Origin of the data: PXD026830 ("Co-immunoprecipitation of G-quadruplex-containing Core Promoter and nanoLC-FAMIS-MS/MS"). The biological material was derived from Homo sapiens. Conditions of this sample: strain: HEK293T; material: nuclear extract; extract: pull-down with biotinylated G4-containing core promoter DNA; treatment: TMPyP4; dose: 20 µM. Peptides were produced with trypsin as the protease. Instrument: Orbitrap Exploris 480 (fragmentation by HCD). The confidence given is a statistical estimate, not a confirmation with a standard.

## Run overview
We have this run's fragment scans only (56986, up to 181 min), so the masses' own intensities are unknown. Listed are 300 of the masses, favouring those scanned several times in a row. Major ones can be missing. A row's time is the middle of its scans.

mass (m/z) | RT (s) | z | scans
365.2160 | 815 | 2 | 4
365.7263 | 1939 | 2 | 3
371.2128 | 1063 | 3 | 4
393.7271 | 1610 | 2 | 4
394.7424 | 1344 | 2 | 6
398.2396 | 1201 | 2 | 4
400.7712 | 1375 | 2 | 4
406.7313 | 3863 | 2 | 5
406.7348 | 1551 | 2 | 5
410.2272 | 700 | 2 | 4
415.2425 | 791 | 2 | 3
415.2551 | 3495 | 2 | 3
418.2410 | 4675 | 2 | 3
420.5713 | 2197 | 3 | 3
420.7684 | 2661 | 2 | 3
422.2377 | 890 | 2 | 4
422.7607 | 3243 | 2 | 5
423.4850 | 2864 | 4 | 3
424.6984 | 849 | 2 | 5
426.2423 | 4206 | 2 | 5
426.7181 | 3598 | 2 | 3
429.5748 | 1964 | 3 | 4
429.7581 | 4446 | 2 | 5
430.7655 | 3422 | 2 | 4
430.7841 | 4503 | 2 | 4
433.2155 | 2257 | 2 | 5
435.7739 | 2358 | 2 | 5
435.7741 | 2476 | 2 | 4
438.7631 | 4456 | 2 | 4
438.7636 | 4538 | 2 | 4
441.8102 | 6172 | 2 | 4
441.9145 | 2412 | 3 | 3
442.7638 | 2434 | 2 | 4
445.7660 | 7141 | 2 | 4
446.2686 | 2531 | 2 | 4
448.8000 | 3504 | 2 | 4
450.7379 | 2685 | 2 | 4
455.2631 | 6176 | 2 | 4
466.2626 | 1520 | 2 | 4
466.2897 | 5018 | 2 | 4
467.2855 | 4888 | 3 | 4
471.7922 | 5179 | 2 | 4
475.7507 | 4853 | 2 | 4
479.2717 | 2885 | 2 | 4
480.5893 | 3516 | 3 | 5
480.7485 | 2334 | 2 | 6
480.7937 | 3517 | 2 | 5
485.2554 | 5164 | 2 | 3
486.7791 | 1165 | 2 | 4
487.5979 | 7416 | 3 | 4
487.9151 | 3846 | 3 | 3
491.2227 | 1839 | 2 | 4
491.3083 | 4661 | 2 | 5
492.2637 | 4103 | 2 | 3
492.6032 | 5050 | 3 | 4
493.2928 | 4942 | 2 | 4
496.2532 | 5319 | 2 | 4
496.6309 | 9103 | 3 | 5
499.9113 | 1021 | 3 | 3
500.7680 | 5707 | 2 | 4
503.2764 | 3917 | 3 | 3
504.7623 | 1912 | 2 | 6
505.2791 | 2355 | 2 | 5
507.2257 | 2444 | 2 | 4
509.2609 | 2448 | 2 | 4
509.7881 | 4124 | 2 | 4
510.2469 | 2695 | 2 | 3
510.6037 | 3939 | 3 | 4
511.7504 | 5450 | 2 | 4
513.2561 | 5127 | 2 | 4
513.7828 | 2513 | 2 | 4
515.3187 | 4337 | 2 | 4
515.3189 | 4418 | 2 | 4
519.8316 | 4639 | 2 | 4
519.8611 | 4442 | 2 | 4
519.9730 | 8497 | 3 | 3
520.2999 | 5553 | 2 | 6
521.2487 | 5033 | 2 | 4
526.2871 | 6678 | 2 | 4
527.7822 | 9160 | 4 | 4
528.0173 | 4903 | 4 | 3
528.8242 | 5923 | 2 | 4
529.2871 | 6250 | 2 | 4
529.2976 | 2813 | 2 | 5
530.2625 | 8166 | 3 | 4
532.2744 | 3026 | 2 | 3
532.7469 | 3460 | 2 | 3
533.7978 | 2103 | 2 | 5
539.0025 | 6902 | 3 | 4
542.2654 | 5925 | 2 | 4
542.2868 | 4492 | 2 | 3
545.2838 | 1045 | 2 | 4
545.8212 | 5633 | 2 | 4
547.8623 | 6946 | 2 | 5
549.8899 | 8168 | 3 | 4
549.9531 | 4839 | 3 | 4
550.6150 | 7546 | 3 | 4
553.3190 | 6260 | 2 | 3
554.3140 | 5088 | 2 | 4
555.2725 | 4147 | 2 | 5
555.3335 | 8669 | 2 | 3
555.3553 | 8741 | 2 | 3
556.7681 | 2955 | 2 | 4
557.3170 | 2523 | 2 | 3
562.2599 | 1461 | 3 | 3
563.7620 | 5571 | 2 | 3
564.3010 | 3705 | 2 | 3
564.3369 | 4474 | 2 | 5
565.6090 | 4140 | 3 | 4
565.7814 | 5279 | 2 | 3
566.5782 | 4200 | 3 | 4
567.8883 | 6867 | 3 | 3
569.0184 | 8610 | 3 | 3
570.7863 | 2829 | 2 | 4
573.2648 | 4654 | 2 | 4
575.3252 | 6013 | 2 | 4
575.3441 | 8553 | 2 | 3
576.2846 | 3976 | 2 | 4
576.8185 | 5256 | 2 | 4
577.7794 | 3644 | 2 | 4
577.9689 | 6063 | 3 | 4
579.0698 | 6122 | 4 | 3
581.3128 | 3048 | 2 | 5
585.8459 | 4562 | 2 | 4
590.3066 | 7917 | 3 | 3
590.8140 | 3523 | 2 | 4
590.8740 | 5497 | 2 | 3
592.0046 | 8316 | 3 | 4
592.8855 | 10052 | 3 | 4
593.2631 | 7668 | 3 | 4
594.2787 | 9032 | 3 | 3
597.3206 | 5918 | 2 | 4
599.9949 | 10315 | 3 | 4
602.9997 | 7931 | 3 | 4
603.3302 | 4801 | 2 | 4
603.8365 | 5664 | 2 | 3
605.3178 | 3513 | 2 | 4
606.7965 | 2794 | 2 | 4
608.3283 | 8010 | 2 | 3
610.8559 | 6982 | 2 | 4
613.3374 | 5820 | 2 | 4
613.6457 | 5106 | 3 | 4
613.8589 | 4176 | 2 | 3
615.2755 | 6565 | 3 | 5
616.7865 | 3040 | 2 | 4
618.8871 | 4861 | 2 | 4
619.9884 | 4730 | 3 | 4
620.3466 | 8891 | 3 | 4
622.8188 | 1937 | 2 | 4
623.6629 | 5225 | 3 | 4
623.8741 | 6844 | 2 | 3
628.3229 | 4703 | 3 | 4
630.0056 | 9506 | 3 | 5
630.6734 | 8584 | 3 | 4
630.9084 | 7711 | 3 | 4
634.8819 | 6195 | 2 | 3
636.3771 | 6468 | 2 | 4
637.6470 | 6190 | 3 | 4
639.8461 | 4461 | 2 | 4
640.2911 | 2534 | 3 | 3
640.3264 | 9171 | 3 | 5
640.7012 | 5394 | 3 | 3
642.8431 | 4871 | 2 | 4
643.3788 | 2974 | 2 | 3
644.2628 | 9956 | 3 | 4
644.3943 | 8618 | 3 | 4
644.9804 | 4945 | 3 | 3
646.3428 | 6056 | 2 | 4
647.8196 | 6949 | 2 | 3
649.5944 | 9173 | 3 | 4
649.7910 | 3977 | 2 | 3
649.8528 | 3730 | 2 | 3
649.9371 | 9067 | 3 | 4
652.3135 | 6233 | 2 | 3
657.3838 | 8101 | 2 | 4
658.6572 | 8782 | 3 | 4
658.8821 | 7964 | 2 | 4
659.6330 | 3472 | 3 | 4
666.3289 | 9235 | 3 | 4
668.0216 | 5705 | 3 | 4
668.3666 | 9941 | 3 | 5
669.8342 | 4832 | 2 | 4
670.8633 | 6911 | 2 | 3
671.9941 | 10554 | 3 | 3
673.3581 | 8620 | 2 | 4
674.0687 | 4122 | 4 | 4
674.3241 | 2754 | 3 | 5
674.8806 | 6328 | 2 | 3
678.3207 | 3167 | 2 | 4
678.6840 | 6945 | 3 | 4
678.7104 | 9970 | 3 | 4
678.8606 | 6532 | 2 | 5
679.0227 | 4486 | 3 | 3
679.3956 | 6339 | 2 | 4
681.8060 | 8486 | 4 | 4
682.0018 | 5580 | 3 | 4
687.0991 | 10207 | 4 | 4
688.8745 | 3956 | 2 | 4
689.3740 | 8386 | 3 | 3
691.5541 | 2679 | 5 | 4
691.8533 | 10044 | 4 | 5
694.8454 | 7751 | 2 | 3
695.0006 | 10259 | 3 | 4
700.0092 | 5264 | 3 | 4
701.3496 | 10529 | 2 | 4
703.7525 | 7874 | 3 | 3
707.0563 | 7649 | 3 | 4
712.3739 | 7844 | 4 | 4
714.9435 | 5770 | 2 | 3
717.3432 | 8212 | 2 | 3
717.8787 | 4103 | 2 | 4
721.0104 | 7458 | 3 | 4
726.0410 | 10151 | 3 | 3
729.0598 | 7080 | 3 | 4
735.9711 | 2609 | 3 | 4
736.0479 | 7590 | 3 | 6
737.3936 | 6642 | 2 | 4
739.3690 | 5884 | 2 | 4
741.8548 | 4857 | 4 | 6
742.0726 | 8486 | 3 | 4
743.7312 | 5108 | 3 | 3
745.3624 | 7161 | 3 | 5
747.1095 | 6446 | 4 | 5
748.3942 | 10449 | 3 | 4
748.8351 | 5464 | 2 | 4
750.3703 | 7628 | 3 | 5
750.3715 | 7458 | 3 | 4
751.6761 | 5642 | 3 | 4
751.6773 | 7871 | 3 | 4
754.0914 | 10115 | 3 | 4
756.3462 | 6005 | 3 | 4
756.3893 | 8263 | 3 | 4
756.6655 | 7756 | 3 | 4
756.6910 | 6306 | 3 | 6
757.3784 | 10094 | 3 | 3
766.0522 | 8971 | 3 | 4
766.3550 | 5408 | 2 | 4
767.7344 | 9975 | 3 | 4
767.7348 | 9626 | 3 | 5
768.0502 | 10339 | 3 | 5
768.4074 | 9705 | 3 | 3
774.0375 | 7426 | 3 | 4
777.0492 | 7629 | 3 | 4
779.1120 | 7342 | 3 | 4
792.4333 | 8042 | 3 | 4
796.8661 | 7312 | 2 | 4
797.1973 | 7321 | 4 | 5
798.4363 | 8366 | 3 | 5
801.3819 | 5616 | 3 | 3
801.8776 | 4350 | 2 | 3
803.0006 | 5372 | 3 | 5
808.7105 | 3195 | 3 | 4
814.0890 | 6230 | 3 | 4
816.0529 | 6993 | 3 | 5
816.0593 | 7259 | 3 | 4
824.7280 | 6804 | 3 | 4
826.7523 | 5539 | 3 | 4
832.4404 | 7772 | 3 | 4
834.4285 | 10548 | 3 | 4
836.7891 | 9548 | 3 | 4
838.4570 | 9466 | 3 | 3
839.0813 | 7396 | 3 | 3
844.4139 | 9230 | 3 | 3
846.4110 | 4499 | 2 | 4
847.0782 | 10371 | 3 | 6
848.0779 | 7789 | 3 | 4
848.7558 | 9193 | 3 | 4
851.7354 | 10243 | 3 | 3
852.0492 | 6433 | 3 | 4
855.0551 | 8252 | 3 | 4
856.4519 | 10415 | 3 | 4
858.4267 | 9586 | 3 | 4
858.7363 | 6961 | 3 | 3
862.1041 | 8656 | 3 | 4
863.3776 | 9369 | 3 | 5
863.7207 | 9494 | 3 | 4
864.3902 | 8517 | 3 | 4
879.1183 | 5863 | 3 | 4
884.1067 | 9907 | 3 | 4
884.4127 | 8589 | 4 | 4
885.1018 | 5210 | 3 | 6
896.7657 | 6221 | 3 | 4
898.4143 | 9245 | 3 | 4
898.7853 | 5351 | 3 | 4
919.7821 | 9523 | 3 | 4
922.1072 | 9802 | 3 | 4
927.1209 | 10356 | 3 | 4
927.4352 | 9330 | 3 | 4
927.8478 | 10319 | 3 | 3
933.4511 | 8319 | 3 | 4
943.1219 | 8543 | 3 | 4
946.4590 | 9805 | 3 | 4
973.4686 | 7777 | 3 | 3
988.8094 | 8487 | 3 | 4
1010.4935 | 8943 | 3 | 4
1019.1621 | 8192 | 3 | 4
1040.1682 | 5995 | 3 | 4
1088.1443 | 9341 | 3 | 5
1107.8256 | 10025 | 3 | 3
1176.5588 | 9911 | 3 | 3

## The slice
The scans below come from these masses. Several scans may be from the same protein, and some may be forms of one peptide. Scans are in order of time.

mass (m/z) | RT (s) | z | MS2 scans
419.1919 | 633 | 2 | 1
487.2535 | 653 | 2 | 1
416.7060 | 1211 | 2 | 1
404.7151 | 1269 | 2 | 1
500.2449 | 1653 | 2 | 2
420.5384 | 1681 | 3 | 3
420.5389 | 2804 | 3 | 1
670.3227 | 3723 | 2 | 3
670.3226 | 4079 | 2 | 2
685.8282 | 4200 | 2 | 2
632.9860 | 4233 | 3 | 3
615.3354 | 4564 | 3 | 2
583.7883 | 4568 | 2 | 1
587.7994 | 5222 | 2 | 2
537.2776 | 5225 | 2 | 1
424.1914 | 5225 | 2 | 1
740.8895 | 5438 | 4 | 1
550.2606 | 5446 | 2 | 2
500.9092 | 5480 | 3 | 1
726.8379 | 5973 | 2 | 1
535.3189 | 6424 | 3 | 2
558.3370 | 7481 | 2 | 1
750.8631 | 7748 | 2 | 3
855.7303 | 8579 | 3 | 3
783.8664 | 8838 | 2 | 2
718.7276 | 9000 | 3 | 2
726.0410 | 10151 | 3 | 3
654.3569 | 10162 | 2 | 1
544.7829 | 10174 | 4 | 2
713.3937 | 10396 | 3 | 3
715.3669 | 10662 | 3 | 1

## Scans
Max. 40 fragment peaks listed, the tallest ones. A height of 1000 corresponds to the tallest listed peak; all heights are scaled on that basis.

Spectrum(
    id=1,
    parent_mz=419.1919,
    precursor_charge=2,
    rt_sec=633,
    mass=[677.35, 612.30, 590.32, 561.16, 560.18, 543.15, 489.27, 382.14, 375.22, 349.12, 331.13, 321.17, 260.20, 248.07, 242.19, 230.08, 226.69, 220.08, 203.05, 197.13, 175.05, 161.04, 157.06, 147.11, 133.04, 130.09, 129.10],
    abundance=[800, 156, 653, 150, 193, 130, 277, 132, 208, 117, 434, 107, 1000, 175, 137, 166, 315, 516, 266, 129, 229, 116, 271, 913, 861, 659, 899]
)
Sequence: C[+57.0215]STNDLK
Assignment confidence: high, 99%
Other contenders: -
From: Poly [ADP-ribose] polymerase 1 (PARP1, P09874)
Assignments:
m/z 147.11: y1
m/z 260.20: y2
m/z 375.22: y3
m/z 489.27: y4
m/z 590.32: y5
m/z 677.35: y6
m/z 248.07: b2
m/z 349.12: b3
m/z 129.10: y1-H2O
m/z 130.09: y1-NH3
m/z 242.19: y2-H2O
m/z 560.18: b5-H2O
m/z 561.16: b5-NH3
m/z 133.04: a1
m/z 220.08: a2
m/z 230.08: internal ND
m/z 331.13: internal TND

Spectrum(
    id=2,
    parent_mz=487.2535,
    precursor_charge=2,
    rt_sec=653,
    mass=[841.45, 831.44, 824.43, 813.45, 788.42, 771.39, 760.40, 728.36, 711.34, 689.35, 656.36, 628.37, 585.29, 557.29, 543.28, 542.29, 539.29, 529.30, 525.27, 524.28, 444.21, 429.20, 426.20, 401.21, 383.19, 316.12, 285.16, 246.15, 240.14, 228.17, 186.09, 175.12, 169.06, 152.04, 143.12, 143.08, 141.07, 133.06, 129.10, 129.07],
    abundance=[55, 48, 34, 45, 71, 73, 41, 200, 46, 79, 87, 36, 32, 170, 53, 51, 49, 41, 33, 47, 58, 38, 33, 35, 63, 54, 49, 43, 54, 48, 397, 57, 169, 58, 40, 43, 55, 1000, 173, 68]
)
Sequence: GQVKEEGIN
Assignment confidence: fairly high, 90%
Other contenders: -
From: Poly [ADP-ribose] polymerase 1 (PARP1, P09874)
Assignments:
m/z 133.06: y1
m/z 246.15: y2
m/z 689.35: y6
m/z 788.42: y7
m/z 186.09: b2
m/z 285.16: b3
m/z 542.29: b5
m/z 728.36: b7
m/z 841.45: b8
m/z 771.39: y7-NH3
m/z 169.06: b2-NH3
m/z 524.28: b5-H2O
m/z 525.27: b5-NH3
m/z 711.34: b7-NH3
m/z 824.43: b8-NH3
m/z 813.45: a8
m/z 228.17: internal VK
m/z 316.12: internal EEG
m/z 429.20: internal EEGI
m/z 444.21: internal KEEG

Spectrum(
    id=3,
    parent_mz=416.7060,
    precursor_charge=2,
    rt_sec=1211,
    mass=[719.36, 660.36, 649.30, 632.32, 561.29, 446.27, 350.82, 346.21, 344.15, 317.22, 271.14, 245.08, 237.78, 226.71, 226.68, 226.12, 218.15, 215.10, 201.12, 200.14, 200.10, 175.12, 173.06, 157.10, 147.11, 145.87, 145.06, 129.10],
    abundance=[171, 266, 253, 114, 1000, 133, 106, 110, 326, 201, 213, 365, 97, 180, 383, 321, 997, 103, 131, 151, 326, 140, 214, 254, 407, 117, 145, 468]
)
Sequence: DGVDEVAK
Assignment confidence: high, 99%
Other contenders: -
From: Poly [ADP-ribose] polymerase 1 (PARP1, P09874)
Assignments:
m/z 147.11: y1
m/z 218.15: y2
m/z 317.22: y3
m/z 446.27: y4
m/z 561.29: y5
m/z 660.36: y6
m/z 173.06: b2
m/z 129.10: y1-H2O
m/z 200.14: y2-H2O
m/z 201.12: y2-NH3
m/z 145.06: a2
m/z 157.10: internal GV
m/z 215.10: internal VD
m/z 245.08: internal DE
m/z 344.15: internal VDE

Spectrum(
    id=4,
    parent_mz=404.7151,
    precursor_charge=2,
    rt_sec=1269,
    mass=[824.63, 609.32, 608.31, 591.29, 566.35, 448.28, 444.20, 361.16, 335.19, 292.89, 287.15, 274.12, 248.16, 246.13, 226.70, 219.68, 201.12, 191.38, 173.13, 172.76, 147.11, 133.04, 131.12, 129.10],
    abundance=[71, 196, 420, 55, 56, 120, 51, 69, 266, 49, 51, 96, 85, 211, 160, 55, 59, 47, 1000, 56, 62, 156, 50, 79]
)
Sequence: SLC[+57.0215]ISTK
Assignment confidence: high, 99%
Other contenders: -
From: Poly [ADP-ribose] polymerase 1 (PARP1, P09874)
Assignments:
m/z 147.11: y1
m/z 248.16: y2
m/z 335.19: y3
m/z 448.28: y4
m/z 608.31: y5
m/z 201.12: b2
m/z 361.16: b3
m/z 129.10: y1-H2O
m/z 591.29: y5-NH3
m/z 173.13: a2
m/z 246.13: internal LC[+57.0215]-CO
m/z 274.12: internal LC[+57.0215]
m/z 133.04: imm(C(cam))

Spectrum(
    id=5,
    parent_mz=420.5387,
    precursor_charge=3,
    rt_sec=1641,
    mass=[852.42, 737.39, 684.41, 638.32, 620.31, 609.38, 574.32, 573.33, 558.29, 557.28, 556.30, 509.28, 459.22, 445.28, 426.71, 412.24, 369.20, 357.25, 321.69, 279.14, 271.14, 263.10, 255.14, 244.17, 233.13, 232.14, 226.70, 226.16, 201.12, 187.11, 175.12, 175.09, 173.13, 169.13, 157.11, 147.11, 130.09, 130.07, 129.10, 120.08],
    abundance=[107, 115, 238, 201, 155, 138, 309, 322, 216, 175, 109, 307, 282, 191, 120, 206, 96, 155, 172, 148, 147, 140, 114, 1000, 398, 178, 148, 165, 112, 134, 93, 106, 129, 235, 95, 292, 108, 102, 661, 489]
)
Sequence: M[+15.9949]IFDVESM[+15.9949]KK
Assignment confidence: high, 99%
Other contenders: -
From: Poly [ADP-ribose] polymerase 1 (PARP1, P09874)
Assignments:
m/z 147.11: y1
m/z 509.28: y4
m/z 255.14: y4^2
m/z 638.32: y5
m/z 737.39: y6
m/z 369.20: y6^2
m/z 852.42: y7
m/z 426.71: y7^2
m/z 129.10: y1-H2O
m/z 130.09: y1-NH3
m/z 445.28: y4-CH4SO
m/z 574.32: y5-CH4SO
m/z 620.31: y5-H2O
m/z 459.22: b4-CH4SO
m/z 558.29: b5-CH4SO
m/z 233.13: a2
m/z 120.08: imm(F)

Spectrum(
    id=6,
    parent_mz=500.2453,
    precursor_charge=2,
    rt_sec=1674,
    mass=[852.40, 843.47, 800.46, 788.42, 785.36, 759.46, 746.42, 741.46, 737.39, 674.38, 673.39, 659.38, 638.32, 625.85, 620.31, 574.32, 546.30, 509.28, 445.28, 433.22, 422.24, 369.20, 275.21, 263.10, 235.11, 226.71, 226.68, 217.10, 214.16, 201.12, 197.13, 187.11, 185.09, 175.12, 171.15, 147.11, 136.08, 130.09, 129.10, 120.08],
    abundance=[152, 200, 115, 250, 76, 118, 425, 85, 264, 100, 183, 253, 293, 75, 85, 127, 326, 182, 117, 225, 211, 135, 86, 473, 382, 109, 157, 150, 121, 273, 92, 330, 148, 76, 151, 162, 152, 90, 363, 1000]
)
Relative to scan 5, this peptide measures about 260.12 Da lighter. Recurring here: that scan's y1, y4, y5, y6, y6^2 and y7.
Sequence: FDVESM[+15.9949]KK
Assignment confidence: high, 99%
Other contenders: -
From: Poly [ADP-ribose] polymerase 1 (PARP1, P09874)
Assignments:
m/z 147.11: y1
m/z 275.21: y2
m/z 422.24: y3
m/z 509.28: y4
m/z 638.32: y5
m/z 737.39: y6
m/z 369.20: y6^2
m/z 852.40: y7
m/z 263.10: b2
m/z 129.10: y1-H2O
m/z 130.09: y1-NH3
m/z 445.28: y4-CH4SO
m/z 574.32: y5-CH4SO
m/z 620.31: y5-H2O
m/z 673.39: y6-CH4SO
m/z 788.42: y7-CH4SO
m/z 235.11: a2
m/z 120.08: imm(F)

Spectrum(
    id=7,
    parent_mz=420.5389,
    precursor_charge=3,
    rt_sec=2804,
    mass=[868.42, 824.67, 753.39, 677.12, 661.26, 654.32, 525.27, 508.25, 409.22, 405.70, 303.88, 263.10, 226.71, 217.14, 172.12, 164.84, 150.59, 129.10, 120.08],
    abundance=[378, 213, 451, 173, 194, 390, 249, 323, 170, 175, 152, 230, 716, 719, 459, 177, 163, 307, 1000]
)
Sequence: MIFDVESM[+31.9898]KK
Assignment confidence: fairly high, 90%
Other contenders: -
From: Poly [ADP-ribose] polymerase 1 (PARP1, P09874)
Assignments:
m/z 525.27: y4
m/z 654.32: y5
m/z 753.39: y6
m/z 868.42: y7
m/z 508.25: y8^2
m/z 129.10: y1-H2O
m/z 217.14: a2
m/z 263.10: internal FD
m/z 120.08: imm(F)

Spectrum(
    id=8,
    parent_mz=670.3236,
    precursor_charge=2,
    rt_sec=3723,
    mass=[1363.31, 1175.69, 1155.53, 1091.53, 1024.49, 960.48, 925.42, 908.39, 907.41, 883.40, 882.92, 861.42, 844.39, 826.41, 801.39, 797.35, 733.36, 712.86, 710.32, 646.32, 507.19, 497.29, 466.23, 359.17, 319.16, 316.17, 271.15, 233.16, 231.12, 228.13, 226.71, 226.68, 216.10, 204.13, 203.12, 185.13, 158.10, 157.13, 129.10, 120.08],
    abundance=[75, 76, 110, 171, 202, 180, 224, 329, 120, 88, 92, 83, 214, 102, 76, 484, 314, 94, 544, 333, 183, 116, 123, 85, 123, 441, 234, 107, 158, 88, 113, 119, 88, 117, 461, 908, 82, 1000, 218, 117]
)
Sequence: AIMVQSPM[+15.9949]FDGK
Assignment confidence: fairly high, 95%
Other contenders: -
From: Poly [ADP-ribose] polymerase 1 (PARP1, P09874)
Assignments:
m/z 204.13: y2
m/z 319.16: y3
m/z 466.23: y4
m/z 710.32: y6
m/z 797.35: y7
m/z 925.42: y8
m/z 1024.49: y9
m/z 1155.53: y10
m/z 185.13: b2
m/z 316.17: b3
m/z 129.10: y1-H2O
m/z 646.32: y6-CH4SO
m/z 733.36: y7-CH4SO
m/z 907.41: y8-H2O
m/z 908.39: y8-NH3
m/z 960.48: y9-CH4SO
m/z 1091.53: y10-CH4SO
m/z 157.13: a2
m/z 203.12: internal MV-CO
m/z 216.10: internal QS
m/z 228.13: internal VQ
m/z 231.12: internal MV
m/z 359.17: internal MVQ
m/z 507.19: internal PM[+15.9949]FD
m/z 120.08: imm(F)

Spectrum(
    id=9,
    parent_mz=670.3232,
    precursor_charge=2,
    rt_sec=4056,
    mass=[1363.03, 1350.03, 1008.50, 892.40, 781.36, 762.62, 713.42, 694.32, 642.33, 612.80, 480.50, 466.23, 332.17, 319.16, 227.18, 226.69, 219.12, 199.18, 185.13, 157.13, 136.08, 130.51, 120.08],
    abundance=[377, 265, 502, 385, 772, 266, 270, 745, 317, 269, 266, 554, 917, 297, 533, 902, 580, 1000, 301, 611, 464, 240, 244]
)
The same precursor as scan 8, but 6 min later. A modification may sit on another residue here, which would move the fragments between the two sites. Shared peaks include that scan's b2, y3 and y4.
Sequence: AIM[+15.9949]VQSPMFDGK
Assignment confidence: high, 99%
Other contenders: -
From: Poly [ADP-ribose] polymerase 1 (PARP1, P09874)
Assignments:
m/z 319.16: y3
m/z 466.23: y4
m/z 694.32: y6
m/z 781.36: y7
m/z 1008.50: y9
m/z 185.13: b2
m/z 332.17: b3
m/z 892.40: y8-NH3
m/z 157.13: a2
m/z 120.08: imm(F)

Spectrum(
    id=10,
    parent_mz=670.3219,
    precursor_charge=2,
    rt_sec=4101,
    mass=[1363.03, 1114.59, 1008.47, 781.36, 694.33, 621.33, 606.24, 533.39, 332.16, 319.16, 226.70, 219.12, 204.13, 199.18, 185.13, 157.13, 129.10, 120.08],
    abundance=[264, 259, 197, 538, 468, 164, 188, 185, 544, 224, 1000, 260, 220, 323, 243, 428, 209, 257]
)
Same precursor as scan 9. Shared peaks include that scan's b2, b3, y3, y6 and y7.
Sequence: AIM[+15.9949]VQSPMFDGK
Assignment confidence: high, 99%
Other contenders: -
From: Poly [ADP-ribose] polymerase 1 (PARP1, P09874)
Assignments:
m/z 204.13: y2
m/z 319.16: y3
m/z 694.33: y6
m/z 781.36: y7
m/z 185.13: b2
m/z 332.16: b3
m/z 129.10: y1-H2O
m/z 157.13: a2
m/z 120.08: imm(F)

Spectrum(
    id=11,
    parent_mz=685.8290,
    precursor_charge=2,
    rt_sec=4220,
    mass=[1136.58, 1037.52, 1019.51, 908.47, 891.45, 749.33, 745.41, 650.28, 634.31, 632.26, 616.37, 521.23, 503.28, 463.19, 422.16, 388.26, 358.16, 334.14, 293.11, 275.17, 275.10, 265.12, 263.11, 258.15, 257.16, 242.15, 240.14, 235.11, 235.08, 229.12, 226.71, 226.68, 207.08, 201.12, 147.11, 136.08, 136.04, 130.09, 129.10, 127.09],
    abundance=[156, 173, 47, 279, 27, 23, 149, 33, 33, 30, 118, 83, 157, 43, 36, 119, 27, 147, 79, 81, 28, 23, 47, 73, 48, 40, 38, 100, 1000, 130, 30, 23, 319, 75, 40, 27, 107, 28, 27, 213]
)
Sequence: AM[+31.9898]VEYEIDLQK
Assignment confidence: fairly high, 85%
Other contenders: none of these, very low, 15%
From: Poly [ADP-ribose] polymerase 1 (PARP1, P09874)
Assignments:
m/z 147.11: y1
m/z 275.17: y2
m/z 388.26: y3
m/z 503.28: y4
m/z 616.37: y5
m/z 745.41: y6
m/z 908.47: y7
m/z 1037.52: y8
m/z 1136.58: y9
m/z 235.08: b2
m/z 334.14: b3
m/z 463.19: b4
m/z 129.10: y1-H2O
m/z 130.09: y1-NH3
m/z 257.16: y2-H2O
m/z 258.15: y2-NH3
m/z 891.45: y7-NH3
m/z 1019.51: y8-H2O
m/z 207.08: a2
m/z 201.12: internal VE-CO
m/z 229.12: internal VE
m/z 235.11: internal M[+31.9898]V-CO
m/z 242.15: internal LQ
m/z 263.11: internal M[+31.9898]V
m/z 265.12: internal EY-CO
m/z 275.10: internal EY-H2O
m/z 293.11: internal EY
m/z 358.16: internal EID
m/z 422.16: internal EYE
m/z 521.23: internal VEYE
m/z 136.08: imm(Y)

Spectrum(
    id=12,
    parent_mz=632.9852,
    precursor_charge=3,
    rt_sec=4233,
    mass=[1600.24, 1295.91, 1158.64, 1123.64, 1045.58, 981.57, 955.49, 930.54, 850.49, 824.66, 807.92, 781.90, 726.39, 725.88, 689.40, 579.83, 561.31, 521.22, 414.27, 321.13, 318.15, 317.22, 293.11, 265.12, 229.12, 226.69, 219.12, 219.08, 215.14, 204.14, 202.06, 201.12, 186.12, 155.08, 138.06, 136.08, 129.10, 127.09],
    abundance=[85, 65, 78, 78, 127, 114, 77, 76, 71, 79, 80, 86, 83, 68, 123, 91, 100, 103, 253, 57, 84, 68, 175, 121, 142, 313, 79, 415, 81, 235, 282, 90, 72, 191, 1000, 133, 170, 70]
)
Sequence: AM[+15.9949]VEYEIDLQKM[+15.9949]PLGK
Assignment confidence: high, 99%
Other contenders: -
From: Poly [ADP-ribose] polymerase 1 (PARP1, P09874)
Assignments:
m/z 204.14: y2
m/z 317.22: y3
m/z 414.27: y4
m/z 561.31: y5
m/z 689.40: y6
m/z 930.54: y8
m/z 1045.58: y9
m/z 1158.64: y10
m/z 579.83: y10^2
m/z 725.88: y12^2
m/z 219.08: b2
m/z 318.15: b3
m/z 129.10: y1-H2O
m/z 186.12: y2-H2O
m/z 981.57: y9-CH4SO
m/z 781.90: y13-NH3^2
m/z 155.08: b2-CH4SO
m/z 521.22: internal VEYE
m/z 136.08: imm(Y)
m/z 726.39: y12^2+i

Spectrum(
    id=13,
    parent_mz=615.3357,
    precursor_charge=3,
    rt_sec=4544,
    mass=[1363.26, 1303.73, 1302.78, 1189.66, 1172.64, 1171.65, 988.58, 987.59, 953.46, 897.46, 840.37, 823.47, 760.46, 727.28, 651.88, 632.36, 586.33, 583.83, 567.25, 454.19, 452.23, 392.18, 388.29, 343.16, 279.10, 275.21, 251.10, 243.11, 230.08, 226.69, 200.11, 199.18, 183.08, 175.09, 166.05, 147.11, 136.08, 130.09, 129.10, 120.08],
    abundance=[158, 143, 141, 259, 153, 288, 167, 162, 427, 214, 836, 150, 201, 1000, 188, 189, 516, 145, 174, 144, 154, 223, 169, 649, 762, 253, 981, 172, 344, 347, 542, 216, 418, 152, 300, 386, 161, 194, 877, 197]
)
Sequence: AQNDLIW[+15.9949]NIKDELKK
Assignment confidence: fairly high, 90%
Other contenders: -
From: Poly [ADP-ribose] polymerase 1 (PARP1, P09874)
Assignments:
m/z 147.11: y1
m/z 275.21: y2
m/z 388.29: y3
m/z 632.36: y5
m/z 760.46: y6
m/z 987.59: y8
m/z 1189.66: y9
m/z 1302.78: y10
m/z 651.88: y10^2
m/z 200.11: b2
m/z 129.10: y1-H2O
m/z 130.09: y1-NH3
m/z 1171.65: y9-H2O
m/z 1172.64: y9-NH3
m/z 586.33: y9-H2O^2
m/z 183.08: b2-NH3
m/z 953.46: b8-H2O
m/z 343.16: internal NDL

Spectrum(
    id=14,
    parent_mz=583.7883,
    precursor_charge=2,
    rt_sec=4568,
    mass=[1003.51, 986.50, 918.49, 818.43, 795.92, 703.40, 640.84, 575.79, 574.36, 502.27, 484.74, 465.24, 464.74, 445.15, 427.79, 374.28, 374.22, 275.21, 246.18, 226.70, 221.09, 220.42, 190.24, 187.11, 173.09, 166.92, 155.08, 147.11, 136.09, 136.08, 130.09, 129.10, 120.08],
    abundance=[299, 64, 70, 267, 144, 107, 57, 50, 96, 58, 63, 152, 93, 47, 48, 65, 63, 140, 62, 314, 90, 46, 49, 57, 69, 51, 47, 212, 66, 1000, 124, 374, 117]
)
Sequence: YGQDEEAVKK
Assignment confidence: high, 99%
Other contenders: -
From: Poly [ADP-ribose] polymerase 1 (PARP1, P09874)
Assignments:
m/z 147.11: y1
m/z 275.21: y2
m/z 374.28: y3
m/z 574.36: y5
m/z 703.40: y6
m/z 818.43: y7
m/z 1003.51: y9
m/z 221.09: b2
m/z 129.10: y1-H2O
m/z 130.09: y1-NH3
m/z 464.74: y8-H2O^2
m/z 465.24: y8-NH3^2
m/z 136.08: imm(Y)

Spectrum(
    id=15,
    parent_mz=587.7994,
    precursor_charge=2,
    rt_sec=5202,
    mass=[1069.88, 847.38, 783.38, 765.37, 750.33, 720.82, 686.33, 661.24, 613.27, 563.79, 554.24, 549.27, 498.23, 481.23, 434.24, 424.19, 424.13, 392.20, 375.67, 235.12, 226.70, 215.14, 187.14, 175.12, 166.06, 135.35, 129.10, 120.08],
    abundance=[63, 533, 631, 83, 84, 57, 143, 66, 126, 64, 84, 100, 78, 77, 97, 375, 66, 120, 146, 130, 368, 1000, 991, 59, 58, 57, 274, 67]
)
Sequence: TLIPHDFGM[+15.9949]K
Assignment confidence: high, 99%
Other contenders: -
From: Poly [ADP-ribose] polymerase 1 (PARP1, P09874)
Assignments:
m/z 613.27: y5
m/z 750.33: y6
m/z 375.67: y6^2
m/z 847.38: y7
m/z 424.19: y7^2
m/z 215.14: b2
m/z 129.10: y1-H2O
m/z 434.24: y4-CH4SO
m/z 549.27: y5-CH4SO
m/z 783.38: y7-CH4SO
m/z 187.14: a2
m/z 235.12: internal PH
m/z 120.08: imm(F)

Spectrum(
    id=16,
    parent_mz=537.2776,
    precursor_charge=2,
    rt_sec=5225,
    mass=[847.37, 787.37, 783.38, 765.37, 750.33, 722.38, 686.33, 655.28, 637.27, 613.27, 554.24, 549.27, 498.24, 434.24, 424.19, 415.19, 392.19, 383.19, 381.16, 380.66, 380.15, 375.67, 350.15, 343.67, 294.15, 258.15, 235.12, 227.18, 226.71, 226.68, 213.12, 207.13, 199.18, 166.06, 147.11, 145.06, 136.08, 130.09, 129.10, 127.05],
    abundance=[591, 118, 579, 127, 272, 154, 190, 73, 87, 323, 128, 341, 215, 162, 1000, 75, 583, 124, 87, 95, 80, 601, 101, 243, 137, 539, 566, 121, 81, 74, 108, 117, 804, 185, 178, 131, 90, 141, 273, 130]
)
Against scan 15, this peptide measures about 101.04 Da lighter. Recurring here: scan 15's y5, y6, y6^2, y7 and y7^2.
Sequence: LIPHDFGM[+15.9949]K
Assignment confidence: high, 99%
Other contenders: -
From: Poly [ADP-ribose] polymerase 1 (PARP1, P09874)
Assignments:
m/z 147.11: y1
m/z 294.15: y2
m/z 498.24: y4
m/z 613.27: y5
m/z 750.33: y6
m/z 375.67: y6^2
m/z 847.37: y7
m/z 424.19: y7^2
m/z 227.18: b2
m/z 129.10: y1-H2O
m/z 130.09: y1-NH3
m/z 434.24: y4-CH4SO
m/z 549.27: y5-CH4SO
m/z 686.33: y6-CH4SO
m/z 343.67: y6-CH4SO^2
m/z 783.38: y7-CH4SO
m/z 392.19: y7-CH4SO^2
m/z 415.19: y7-H2O^2
m/z 199.18: a2
m/z 207.13: internal PH-CO
m/z 235.12: internal PH
m/z 350.15: internal PHD
m/z 554.24: internal PHDFG

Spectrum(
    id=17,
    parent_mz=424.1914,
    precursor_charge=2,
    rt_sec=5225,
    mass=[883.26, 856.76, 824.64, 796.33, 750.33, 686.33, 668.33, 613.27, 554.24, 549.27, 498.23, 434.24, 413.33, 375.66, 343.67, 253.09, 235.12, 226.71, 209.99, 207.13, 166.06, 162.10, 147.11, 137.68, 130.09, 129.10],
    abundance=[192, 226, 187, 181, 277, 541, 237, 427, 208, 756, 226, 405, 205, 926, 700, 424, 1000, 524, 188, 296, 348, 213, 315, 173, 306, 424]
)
Relative to scan 16, the neutral mass is about 226.17 Da lighter. Recurring here: that scan's y1, y4, y5, y6 and y6^2.
Sequence: PHDFGM[+15.9949]K
Assignment confidence: high, 99%
Other contenders: -
From: Poly [ADP-ribose] polymerase 1 (PARP1, P09874)
Assignments:
m/z 147.11: y1
m/z 498.23: y4
m/z 613.27: y5
m/z 750.33: y6
m/z 375.66: y6^2
m/z 235.12: b2
m/z 554.24: b5
m/z 129.10: y1-H2O
m/z 130.09: y1-NH3
m/z 434.24: y4-CH4SO
m/z 549.27: y5-CH4SO
m/z 686.33: y6-CH4SO
m/z 343.67: y6-CH4SO^2
m/z 207.13: a2
m/z 253.09: internal HD

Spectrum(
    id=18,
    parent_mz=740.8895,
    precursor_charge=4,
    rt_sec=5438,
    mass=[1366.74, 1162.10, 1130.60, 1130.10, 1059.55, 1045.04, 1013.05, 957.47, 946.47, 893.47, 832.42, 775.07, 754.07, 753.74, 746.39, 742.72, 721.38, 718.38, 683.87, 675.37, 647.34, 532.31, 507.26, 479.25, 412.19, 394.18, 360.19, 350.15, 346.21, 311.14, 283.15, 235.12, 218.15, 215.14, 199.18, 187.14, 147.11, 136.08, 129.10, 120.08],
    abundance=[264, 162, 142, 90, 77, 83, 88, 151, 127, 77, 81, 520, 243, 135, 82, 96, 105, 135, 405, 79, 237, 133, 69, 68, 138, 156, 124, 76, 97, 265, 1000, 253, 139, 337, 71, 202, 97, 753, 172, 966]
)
Sequence: FYTLIPHDFGM[+15.9949]KKPPLLNNADSVQAK
Assignment confidence: high, 99%
Other contenders: -
From: Poly [ADP-ribose] polymerase 1 (PARP1, P09874)
Assignments:
m/z 147.11: y1
m/z 218.15: y2
m/z 346.21: y3
m/z 532.31: y5
m/z 647.34: y6
m/z 718.38: y7
m/z 832.42: y8
m/z 946.47: y9
m/z 1059.55: y10
m/z 1366.74: y13
m/z 683.87: y13^2
m/z 1045.04: y19^2
m/z 742.72: y20^3
m/z 1162.10: y21^2
m/z 775.07: y21^3
m/z 311.14: b2
m/z 412.19: b3
m/z 129.10: y1-H2O
m/z 675.37: y13-NH3^2
m/z 1013.05: y19-CH4SO^2
m/z 1130.10: y21-CH4SO^2
m/z 394.18: b3-H2O
m/z 507.26: b4-H2O
m/z 283.15: a2
m/z 187.14: internal TL-CO
m/z 215.14: internal TL
m/z 235.12: internal PH
m/z 350.15: internal PHD
m/z 120.08: imm(F)
m/z 136.08: imm(Y)
m/z 1130.60: y21-CH4SO^2+i

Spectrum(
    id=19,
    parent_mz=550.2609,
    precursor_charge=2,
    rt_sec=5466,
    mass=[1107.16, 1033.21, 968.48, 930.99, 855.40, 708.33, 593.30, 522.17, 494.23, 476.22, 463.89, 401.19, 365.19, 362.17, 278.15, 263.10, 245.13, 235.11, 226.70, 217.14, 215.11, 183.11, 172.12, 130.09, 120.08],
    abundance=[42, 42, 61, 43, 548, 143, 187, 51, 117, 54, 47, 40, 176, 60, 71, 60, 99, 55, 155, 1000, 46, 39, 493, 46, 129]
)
Compared with scan 7, this peptide measures about 160.09 Da lighter. Moved by the same mass: that scan's y4 to 365.19 (y3 here), y5 to 494.23 (y4 here), y6 to 593.30 (y5 here), y7 to 708.33 (y6 here).
Sequence: MIFDVESMK
Assignment confidence: high, 99%
Other contenders: -
From: Poly [ADP-ribose] polymerase 1 (PARP1, P09874)
Assignments:
m/z 278.15: y2
m/z 365.19: y3
m/z 494.23: y4
m/z 593.30: y5
m/z 708.33: y6
m/z 855.40: y7
m/z 968.48: y8
m/z 245.13: b2
m/z 130.09: y1-NH3
m/z 476.22: y4-H2O
m/z 217.14: a2
m/z 263.10: internal FD
m/z 362.17: internal FDV
m/z 120.08: imm(F)

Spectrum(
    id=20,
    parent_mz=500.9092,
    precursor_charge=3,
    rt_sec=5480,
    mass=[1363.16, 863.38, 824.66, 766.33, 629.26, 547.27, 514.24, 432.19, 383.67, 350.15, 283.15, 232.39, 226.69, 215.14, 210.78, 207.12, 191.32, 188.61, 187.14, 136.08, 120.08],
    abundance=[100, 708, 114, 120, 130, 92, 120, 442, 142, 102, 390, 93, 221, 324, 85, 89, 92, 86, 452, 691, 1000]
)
Sequence: FYTLIPHDFGM[+31.9898]K
Assignment confidence: low, 40%
Other contenders: none of these, low, 60%
From: Poly [ADP-ribose] polymerase 1 (PARP1, P09874), if the peptide is right
Assignments:
m/z 514.24: y4
m/z 629.26: y5
m/z 766.33: y6
m/z 383.67: y6^2
m/z 863.38: y7
m/z 432.19: y7^2
m/z 350.15: y3-NH3
m/z 283.15: a2
m/z 187.14: internal TL-CO
m/z 215.14: internal TL
m/z 120.08: imm(F)
m/z 136.08: imm(Y)

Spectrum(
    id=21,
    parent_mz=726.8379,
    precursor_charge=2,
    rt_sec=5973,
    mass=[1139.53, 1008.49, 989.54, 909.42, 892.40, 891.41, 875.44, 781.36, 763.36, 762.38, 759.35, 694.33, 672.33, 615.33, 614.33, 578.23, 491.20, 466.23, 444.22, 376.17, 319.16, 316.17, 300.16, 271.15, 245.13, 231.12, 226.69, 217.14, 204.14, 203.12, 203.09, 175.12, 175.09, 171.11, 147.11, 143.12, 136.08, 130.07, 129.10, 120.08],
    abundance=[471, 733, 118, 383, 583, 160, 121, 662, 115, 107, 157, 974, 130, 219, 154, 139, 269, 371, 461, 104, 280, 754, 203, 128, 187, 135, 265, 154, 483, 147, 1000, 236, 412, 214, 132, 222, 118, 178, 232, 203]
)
Sequence: unknown

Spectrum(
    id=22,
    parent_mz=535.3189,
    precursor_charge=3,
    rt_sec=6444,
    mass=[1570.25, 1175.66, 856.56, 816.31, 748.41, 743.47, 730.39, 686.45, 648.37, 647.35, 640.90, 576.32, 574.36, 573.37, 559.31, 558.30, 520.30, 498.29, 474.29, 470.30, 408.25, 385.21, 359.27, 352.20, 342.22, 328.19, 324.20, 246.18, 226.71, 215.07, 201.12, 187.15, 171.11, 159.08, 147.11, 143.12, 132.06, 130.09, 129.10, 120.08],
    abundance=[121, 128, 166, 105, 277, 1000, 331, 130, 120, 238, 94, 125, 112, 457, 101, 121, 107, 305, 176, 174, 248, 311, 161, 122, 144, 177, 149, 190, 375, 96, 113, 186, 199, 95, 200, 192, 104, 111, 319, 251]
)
Sequence: GGKVFSATLGLVDIVK
Assignment confidence: high, 99%
Other contenders: -
From: Poly [ADP-ribose] polymerase 1 (PARP1, P09874)
Assignments:
m/z 147.11: y1
m/z 246.18: y2
m/z 359.27: y3
m/z 474.29: y4
m/z 573.37: y5
m/z 686.45: y6
m/z 743.47: y7
m/z 856.56: y8
m/z 342.22: b4
m/z 576.32: b6
m/z 647.35: b7
m/z 748.41: b8
m/z 129.10: y1-H2O
m/z 130.09: y1-NH3
m/z 470.30: y9-H2O^2
m/z 324.20: b4-H2O
m/z 558.30: b6-H2O
m/z 730.39: b8-H2O
m/z 143.12: internal LG-CO
m/z 159.08: internal SA
m/z 171.11: internal LG
m/z 328.19: internal LVD
m/z 385.21: internal GLVD
m/z 120.08: imm(F)

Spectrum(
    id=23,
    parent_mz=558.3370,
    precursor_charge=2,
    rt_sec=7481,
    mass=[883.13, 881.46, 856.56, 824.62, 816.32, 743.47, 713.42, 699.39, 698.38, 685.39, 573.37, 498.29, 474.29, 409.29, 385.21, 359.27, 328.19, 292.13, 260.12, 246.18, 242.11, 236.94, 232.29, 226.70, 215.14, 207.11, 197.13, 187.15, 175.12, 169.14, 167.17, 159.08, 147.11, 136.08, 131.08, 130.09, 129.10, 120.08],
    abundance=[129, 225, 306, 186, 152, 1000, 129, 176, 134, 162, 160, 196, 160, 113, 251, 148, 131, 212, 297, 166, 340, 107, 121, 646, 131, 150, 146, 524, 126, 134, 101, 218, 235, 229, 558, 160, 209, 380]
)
Relative to scan 22, the neutral mass is about 488.28 Da lighter. Recurring here: that scan's y1, y2, y3, y4, y5, y7 and y8. Shifted by that mass: that scan's b7 to 159.08 (b2 here), b8 to 260.12 (b3 here).
Sequence: SATLGLVDIVK
Assignment confidence: high, 99%
Other contenders: -
From: Poly [ADP-ribose] polymerase 1 (PARP1, P09874)
Assignments:
m/z 147.11: y1
m/z 246.18: y2
m/z 359.27: y3
m/z 474.29: y4
m/z 573.37: y5
m/z 743.47: y7
m/z 856.56: y8
m/z 159.08: b2
m/z 260.12: b3
m/z 129.10: y1-H2O
m/z 130.09: y1-NH3
m/z 242.11: b3-H2O
m/z 131.08: a2
m/z 187.15: internal TL-CO
m/z 197.13: internal TL-H2O
m/z 215.14: internal TL
m/z 385.21: internal GLVD

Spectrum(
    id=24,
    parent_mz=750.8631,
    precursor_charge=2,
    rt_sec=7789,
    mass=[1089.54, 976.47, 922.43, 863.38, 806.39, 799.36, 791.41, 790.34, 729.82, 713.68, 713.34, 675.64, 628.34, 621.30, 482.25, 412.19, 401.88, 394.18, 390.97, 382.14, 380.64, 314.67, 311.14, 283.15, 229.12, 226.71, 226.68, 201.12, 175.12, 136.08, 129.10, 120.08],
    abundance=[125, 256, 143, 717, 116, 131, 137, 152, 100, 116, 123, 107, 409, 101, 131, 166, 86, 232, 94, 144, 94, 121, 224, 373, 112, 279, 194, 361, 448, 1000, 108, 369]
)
Sequence: FYTLIPHDFGM[+31.9898]K
Assignment confidence: very low, 30%
Other contenders: none of these, medium, 70%
From: Poly [ADP-ribose] polymerase 1 (PARP1, P09874), if the peptide is right
Assignments:
m/z 863.38: y7
m/z 976.47: y8
m/z 1089.54: y9
m/z 311.14: b2
m/z 412.19: b3
m/z 129.10: y1-H2O
m/z 394.18: b3-H2O
m/z 283.15: a2
m/z 120.08: imm(F)
m/z 136.08: imm(Y)

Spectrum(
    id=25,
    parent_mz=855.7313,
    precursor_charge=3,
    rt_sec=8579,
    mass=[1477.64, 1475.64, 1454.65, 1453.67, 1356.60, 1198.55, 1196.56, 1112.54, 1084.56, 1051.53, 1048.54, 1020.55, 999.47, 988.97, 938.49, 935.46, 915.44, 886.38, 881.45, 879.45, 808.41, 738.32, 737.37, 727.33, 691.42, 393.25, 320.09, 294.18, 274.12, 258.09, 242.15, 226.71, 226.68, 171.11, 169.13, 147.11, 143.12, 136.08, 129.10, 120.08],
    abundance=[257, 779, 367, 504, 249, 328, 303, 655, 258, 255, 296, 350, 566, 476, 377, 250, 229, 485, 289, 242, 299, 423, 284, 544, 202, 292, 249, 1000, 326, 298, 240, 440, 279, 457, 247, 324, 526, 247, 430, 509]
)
Sequence: unknown

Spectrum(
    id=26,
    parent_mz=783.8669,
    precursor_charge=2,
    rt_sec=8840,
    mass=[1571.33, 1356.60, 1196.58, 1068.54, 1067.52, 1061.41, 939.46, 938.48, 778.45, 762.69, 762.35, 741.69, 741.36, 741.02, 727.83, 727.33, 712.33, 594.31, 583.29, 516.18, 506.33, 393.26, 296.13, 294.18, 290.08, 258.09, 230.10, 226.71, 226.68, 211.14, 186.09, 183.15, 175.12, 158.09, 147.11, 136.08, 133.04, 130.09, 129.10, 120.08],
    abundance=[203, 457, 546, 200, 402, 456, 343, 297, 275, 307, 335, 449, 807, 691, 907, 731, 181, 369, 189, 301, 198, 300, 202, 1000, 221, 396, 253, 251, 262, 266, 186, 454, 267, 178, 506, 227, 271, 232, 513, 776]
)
Sequence: LPC[+57.0215]EEC[+57.0215]SGQLVFK
Assignment confidence: high, 99%
Other contenders: -
From: Poly [ADP-ribose] polymerase 1 (PARP1, P09874)
Assignments:
m/z 147.11: y1
m/z 294.18: y2
m/z 393.26: y3
m/z 506.33: y4
m/z 778.45: y7
m/z 938.48: y8
m/z 1067.52: y9
m/z 1196.58: y10
m/z 1356.60: y11
m/z 727.33: y12^2
m/z 211.14: b2
m/z 1061.41: b9
m/z 129.10: y1-H2O
m/z 130.09: y1-NH3
m/z 183.15: a2
m/z 158.09: internal GQ-CO
m/z 186.09: internal GQ
m/z 230.10: internal PC[+57.0215]-CO
m/z 258.09: internal PC[+57.0215]
m/z 290.08: internal C[+57.0215]E
m/z 516.18: internal PC[+57.0215]EE
m/z 120.08: imm(F)
m/z 133.04: imm(C(cam))
m/z 727.83: y12^2+i

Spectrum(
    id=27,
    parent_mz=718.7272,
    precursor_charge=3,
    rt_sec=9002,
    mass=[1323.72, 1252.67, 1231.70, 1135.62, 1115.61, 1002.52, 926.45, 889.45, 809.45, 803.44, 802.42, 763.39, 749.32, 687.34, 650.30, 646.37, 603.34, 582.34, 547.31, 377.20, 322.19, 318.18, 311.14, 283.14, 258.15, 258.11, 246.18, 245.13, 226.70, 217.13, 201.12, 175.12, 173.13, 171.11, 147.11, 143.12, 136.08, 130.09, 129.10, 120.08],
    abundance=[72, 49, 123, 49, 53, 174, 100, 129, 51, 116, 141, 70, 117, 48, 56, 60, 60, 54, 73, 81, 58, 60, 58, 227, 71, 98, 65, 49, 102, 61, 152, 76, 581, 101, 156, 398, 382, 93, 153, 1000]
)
Sequence: SLQELFLAHILSPW[+15.9949]GAEVK
Assignment confidence: medium, 70%
Other contenders: none of these, very low, 30%
From: Poly [ADP-ribose] polymerase 1 (PARP1, P09874), if the peptide is right
Assignments:
m/z 147.11: y1
m/z 246.18: y2
m/z 802.42: y7
m/z 889.45: y8
m/z 1002.52: y9
m/z 1115.61: y10
m/z 1252.67: y11
m/z 1323.72: y12
m/z 201.12: b2
m/z 129.10: y1-H2O
m/z 130.09: y1-NH3
m/z 687.34: y6-H2O
m/z 1135.62: b10-NH3
m/z 173.13: a2
m/z 258.11: internal QE
m/z 322.19: internal LAH
m/z 120.08: imm(F)

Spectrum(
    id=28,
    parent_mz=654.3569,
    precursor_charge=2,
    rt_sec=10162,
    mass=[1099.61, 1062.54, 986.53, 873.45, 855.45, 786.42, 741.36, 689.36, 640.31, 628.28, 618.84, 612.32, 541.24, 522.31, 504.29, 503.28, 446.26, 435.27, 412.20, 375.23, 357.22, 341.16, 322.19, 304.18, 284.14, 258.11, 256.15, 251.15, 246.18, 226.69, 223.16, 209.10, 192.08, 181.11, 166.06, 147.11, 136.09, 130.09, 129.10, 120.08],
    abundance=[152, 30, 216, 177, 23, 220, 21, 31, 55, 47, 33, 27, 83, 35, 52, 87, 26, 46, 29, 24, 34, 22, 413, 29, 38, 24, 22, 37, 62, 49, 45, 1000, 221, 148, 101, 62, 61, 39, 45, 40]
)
Sequence: AHILSPWGAEVK
Assignment confidence: high, 99%
Other contenders: -
From: Poly [ADP-ribose] polymerase 1 (PARP1, P09874)
Assignments:
m/z 147.11: y1
m/z 246.18: y2
m/z 375.23: y3
m/z 446.26: y4
m/z 503.28: y5
m/z 689.36: y6
m/z 786.42: y7
m/z 873.45: y8
m/z 986.53: y9
m/z 1099.61: y10
m/z 618.84: y11^2
m/z 209.10: b2
m/z 322.19: b3
m/z 435.27: b4
m/z 522.31: b5
m/z 1062.54: b10
m/z 129.10: y1-H2O
m/z 130.09: y1-NH3
m/z 357.22: y3-H2O
m/z 855.45: y8-H2O
m/z 304.18: b3-H2O
m/z 504.29: b5-H2O
m/z 181.11: a2
m/z 223.16: internal HI-CO
m/z 251.15: internal HI
m/z 256.15: internal PW-CO
m/z 258.11: internal GAE
m/z 284.14: internal PW
m/z 341.16: internal PWG
m/z 412.20: internal PWGA
m/z 541.24: internal PWGAE
m/z 640.31: internal PWGAEV

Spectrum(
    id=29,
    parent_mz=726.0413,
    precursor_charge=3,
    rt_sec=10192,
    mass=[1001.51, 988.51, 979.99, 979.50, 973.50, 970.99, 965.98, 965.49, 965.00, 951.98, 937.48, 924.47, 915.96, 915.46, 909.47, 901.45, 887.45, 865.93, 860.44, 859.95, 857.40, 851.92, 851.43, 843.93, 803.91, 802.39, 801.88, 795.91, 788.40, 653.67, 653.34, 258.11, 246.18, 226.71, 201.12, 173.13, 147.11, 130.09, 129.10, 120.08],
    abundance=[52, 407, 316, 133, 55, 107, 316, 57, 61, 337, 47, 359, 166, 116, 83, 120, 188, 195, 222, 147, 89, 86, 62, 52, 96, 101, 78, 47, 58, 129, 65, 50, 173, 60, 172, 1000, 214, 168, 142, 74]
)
Sequence: unidentified

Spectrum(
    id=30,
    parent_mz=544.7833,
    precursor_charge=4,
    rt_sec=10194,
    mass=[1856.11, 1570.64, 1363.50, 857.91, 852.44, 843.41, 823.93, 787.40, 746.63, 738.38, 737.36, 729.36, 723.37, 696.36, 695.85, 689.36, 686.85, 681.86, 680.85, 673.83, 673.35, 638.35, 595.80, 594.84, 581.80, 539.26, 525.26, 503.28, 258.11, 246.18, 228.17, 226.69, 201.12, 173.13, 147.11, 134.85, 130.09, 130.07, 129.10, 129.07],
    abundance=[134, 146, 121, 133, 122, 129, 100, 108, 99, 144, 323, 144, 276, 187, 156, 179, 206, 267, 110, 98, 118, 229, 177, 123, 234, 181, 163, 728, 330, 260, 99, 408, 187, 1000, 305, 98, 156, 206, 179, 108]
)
Sequence: SLQELFLAHILSPWGAEVK, carrying a calcium ion in place of two protons (+37.947 Da) at an undetermined site
Assignment confidence: low, 40%
Other contenders: none of these, low, 60%
From: Poly [ADP-ribose] polymerase 1 (PARP1, P09874), if the peptide is right
Assignments:
m/z 147.11: y1
m/z 246.18: y2
m/z 503.28: y5
m/z 689.36: y6
m/z 201.12: b2
m/z 539.26: b9^2
m/z 595.80: b10^2
m/z 129.10: y1-H2O
m/z 130.09: y1-NH3
m/z 228.17: y2-H2O
m/z 686.85: b12-H2O^2
m/z 173.13: a2
m/z 129.07: internal GA
m/z 258.11: internal GAE

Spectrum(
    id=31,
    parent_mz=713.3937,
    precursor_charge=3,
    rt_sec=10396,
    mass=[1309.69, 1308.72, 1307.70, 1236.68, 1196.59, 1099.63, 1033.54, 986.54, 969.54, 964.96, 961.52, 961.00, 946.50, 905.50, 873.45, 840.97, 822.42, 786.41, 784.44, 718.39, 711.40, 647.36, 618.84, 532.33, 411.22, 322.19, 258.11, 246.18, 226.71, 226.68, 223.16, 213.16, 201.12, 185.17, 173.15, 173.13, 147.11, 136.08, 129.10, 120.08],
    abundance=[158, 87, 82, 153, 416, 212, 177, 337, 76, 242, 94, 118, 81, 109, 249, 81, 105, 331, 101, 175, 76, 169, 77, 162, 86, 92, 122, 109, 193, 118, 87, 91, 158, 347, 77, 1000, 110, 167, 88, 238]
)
Against scan 28, the neutral mass is about 830.46 Da heavier. The peaks in common include that scan's y1, y2, y7, y8, y9, y10 and y11^2.
Sequence: SLQELFLAHILSPWGAEVK
Assignment confidence: high, 99%
Other contenders: -
From: Poly [ADP-ribose] polymerase 1 (PARP1, P09874)
Assignments:
m/z 147.11: y1
m/z 246.18: y2
m/z 786.41: y7
m/z 873.45: y8
m/z 986.54: y9
m/z 1099.63: y10
m/z 1236.68: y11
m/z 618.84: y11^2
m/z 1307.70: y12
m/z 784.44: y14^2
m/z 840.97: y15^2
m/z 905.50: y16^2
m/z 969.54: y17^2
m/z 201.12: b2
m/z 718.39: b6
m/z 129.10: y1-H2O
m/z 961.00: y17-NH3^2
m/z 173.13: a2
m/z 258.11: internal QE
m/z 322.19: internal LAH
m/z 120.08: imm(F)
Likely also present: VLYFGDHLYSDLADLMLR, 3+, precursor 714.36. Ions: b2 213.16, y4 532.33, y5 647.36, y9 1033.54, y11 1309.69

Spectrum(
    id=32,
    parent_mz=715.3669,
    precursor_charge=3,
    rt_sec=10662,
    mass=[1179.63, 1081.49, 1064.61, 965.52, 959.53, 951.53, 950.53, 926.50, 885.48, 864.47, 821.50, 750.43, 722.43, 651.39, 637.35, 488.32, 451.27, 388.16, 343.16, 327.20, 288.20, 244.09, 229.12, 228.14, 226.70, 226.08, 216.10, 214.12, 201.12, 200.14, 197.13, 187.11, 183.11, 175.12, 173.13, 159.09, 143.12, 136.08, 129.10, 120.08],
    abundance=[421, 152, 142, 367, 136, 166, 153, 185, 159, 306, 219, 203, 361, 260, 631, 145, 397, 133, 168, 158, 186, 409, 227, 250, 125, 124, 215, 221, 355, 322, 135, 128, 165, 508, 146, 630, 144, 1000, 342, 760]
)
Sequence: VEM[+15.9949]LDNLLDIEVAYSLLR, carrying a sodium ion in place of a proton (+21.982 Da) at an undetermined site
Assignment confidence: fairly high, 90%
Other contenders: -
From: Poly [ADP-ribose] polymerase 1 (PARP1, P09874)
Assignments:
m/z 175.12: y1
m/z 288.20: y2
m/z 488.32: y4
m/z 651.39: y5
m/z 722.43: y6
m/z 821.50: y7
m/z 950.53: y8
m/z 229.12: b2
m/z 1081.49: b9
m/z 637.35: y11-H2O^2
m/z 201.12: a2
m/z 136.08: imm(Y)
m/z 951.53: y8+i

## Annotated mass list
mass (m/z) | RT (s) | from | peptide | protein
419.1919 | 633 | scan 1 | C[+57.0215]STNDLK | PARP1
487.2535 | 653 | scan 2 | GQVKEEGIN | PARP1
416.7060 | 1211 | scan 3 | DGVDEVAK | PARP1
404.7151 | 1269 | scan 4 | SLC[+57.0215]ISTK | PARP1
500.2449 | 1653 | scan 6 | FDVESM[+15.9949]KK | PARP1
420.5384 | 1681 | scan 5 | M[+15.9949]IFDVESM[+15.9949]KK | PARP1
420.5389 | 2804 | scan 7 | MIFDVESM[+31.9898]KK | PARP1
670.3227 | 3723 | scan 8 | AIMVQSPM[+15.9949]FDGK | PARP1
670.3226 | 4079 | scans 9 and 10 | AIM[+15.9949]VQSPMFDGK | PARP1
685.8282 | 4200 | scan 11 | AM[+31.9898]VEYEIDLQK | PARP1
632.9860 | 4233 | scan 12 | AM[+15.9949]VEYEIDLQKM[+15.9949]PLGK | PARP1
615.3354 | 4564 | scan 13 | AQNDLIW[+15.9949]NIKDELKK | PARP1
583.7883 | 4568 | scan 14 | YGQDEEAVKK | PARP1
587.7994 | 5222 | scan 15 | TLIPHDFGM[+15.9949]K | PARP1
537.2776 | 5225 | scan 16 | LIPHDFGM[+15.9949]K | PARP1
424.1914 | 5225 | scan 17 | PHDFGM[+15.9949]K | PARP1
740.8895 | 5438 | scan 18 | FYTLIPHDFGM[+15.9949]KKPPLLNNADSVQAK | PARP1
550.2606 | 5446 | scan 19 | MIFDVESMK | PARP1
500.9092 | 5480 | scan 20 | FYTLIPHDFGM[+31.9898]K (only a guess) | PARP1, if the peptide is right
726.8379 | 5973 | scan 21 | unlabelled | -
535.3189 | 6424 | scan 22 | GGKVFSATLGLVDIVK | PARP1
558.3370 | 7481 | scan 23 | SATLGLVDIVK | PARP1
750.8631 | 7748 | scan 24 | FYTLIPHDFGM[+31.9898]K (only a guess) | PARP1, if the peptide is right
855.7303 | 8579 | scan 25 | unlabelled | -
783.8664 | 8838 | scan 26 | LPC[+57.0215]EEC[+57.0215]SGQLVFK | PARP1
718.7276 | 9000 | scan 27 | SLQELFLAHILSPW[+15.9949]GAEVK (uncertain) | PARP1, if the peptide is right
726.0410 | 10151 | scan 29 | unlabelled | -
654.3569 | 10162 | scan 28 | AHILSPWGAEVK | PARP1
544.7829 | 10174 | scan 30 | SLQELFLAHILSPWGAEVK with a calcium ion in place of two protons (+37.947 Da); the site is not settled (only a guess) | PARP1, if the peptide is right
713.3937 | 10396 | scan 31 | SLQELFLAHILSPWGAEVK | PARP1
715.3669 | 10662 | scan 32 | VEM[+15.9949]LDNLLDIEVAYSLLR + a sodium ion in place of a proton (+21.982 Da) (site open) | PARP1

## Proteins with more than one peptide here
- Scans 1, 2, 3, 4, 5, 6, 7, 8, 9, 10, 11, 12, 13, 14, 15, 16, 17, 18, 19, 22, 23, 26, 28, 31 and 32: 22 peptides of Poly [ADP-ribose] polymerase 1 (PARP1, P09874). These scans cover residues 36-47, 214-221, 240-254, 256-262, 293-305, 427-433, 468-486, 509-517, 549-564, 645-654, 675-700 and 736-779 of its 1014 residues. Scans 20, 24, 27 and 30 may belong here too.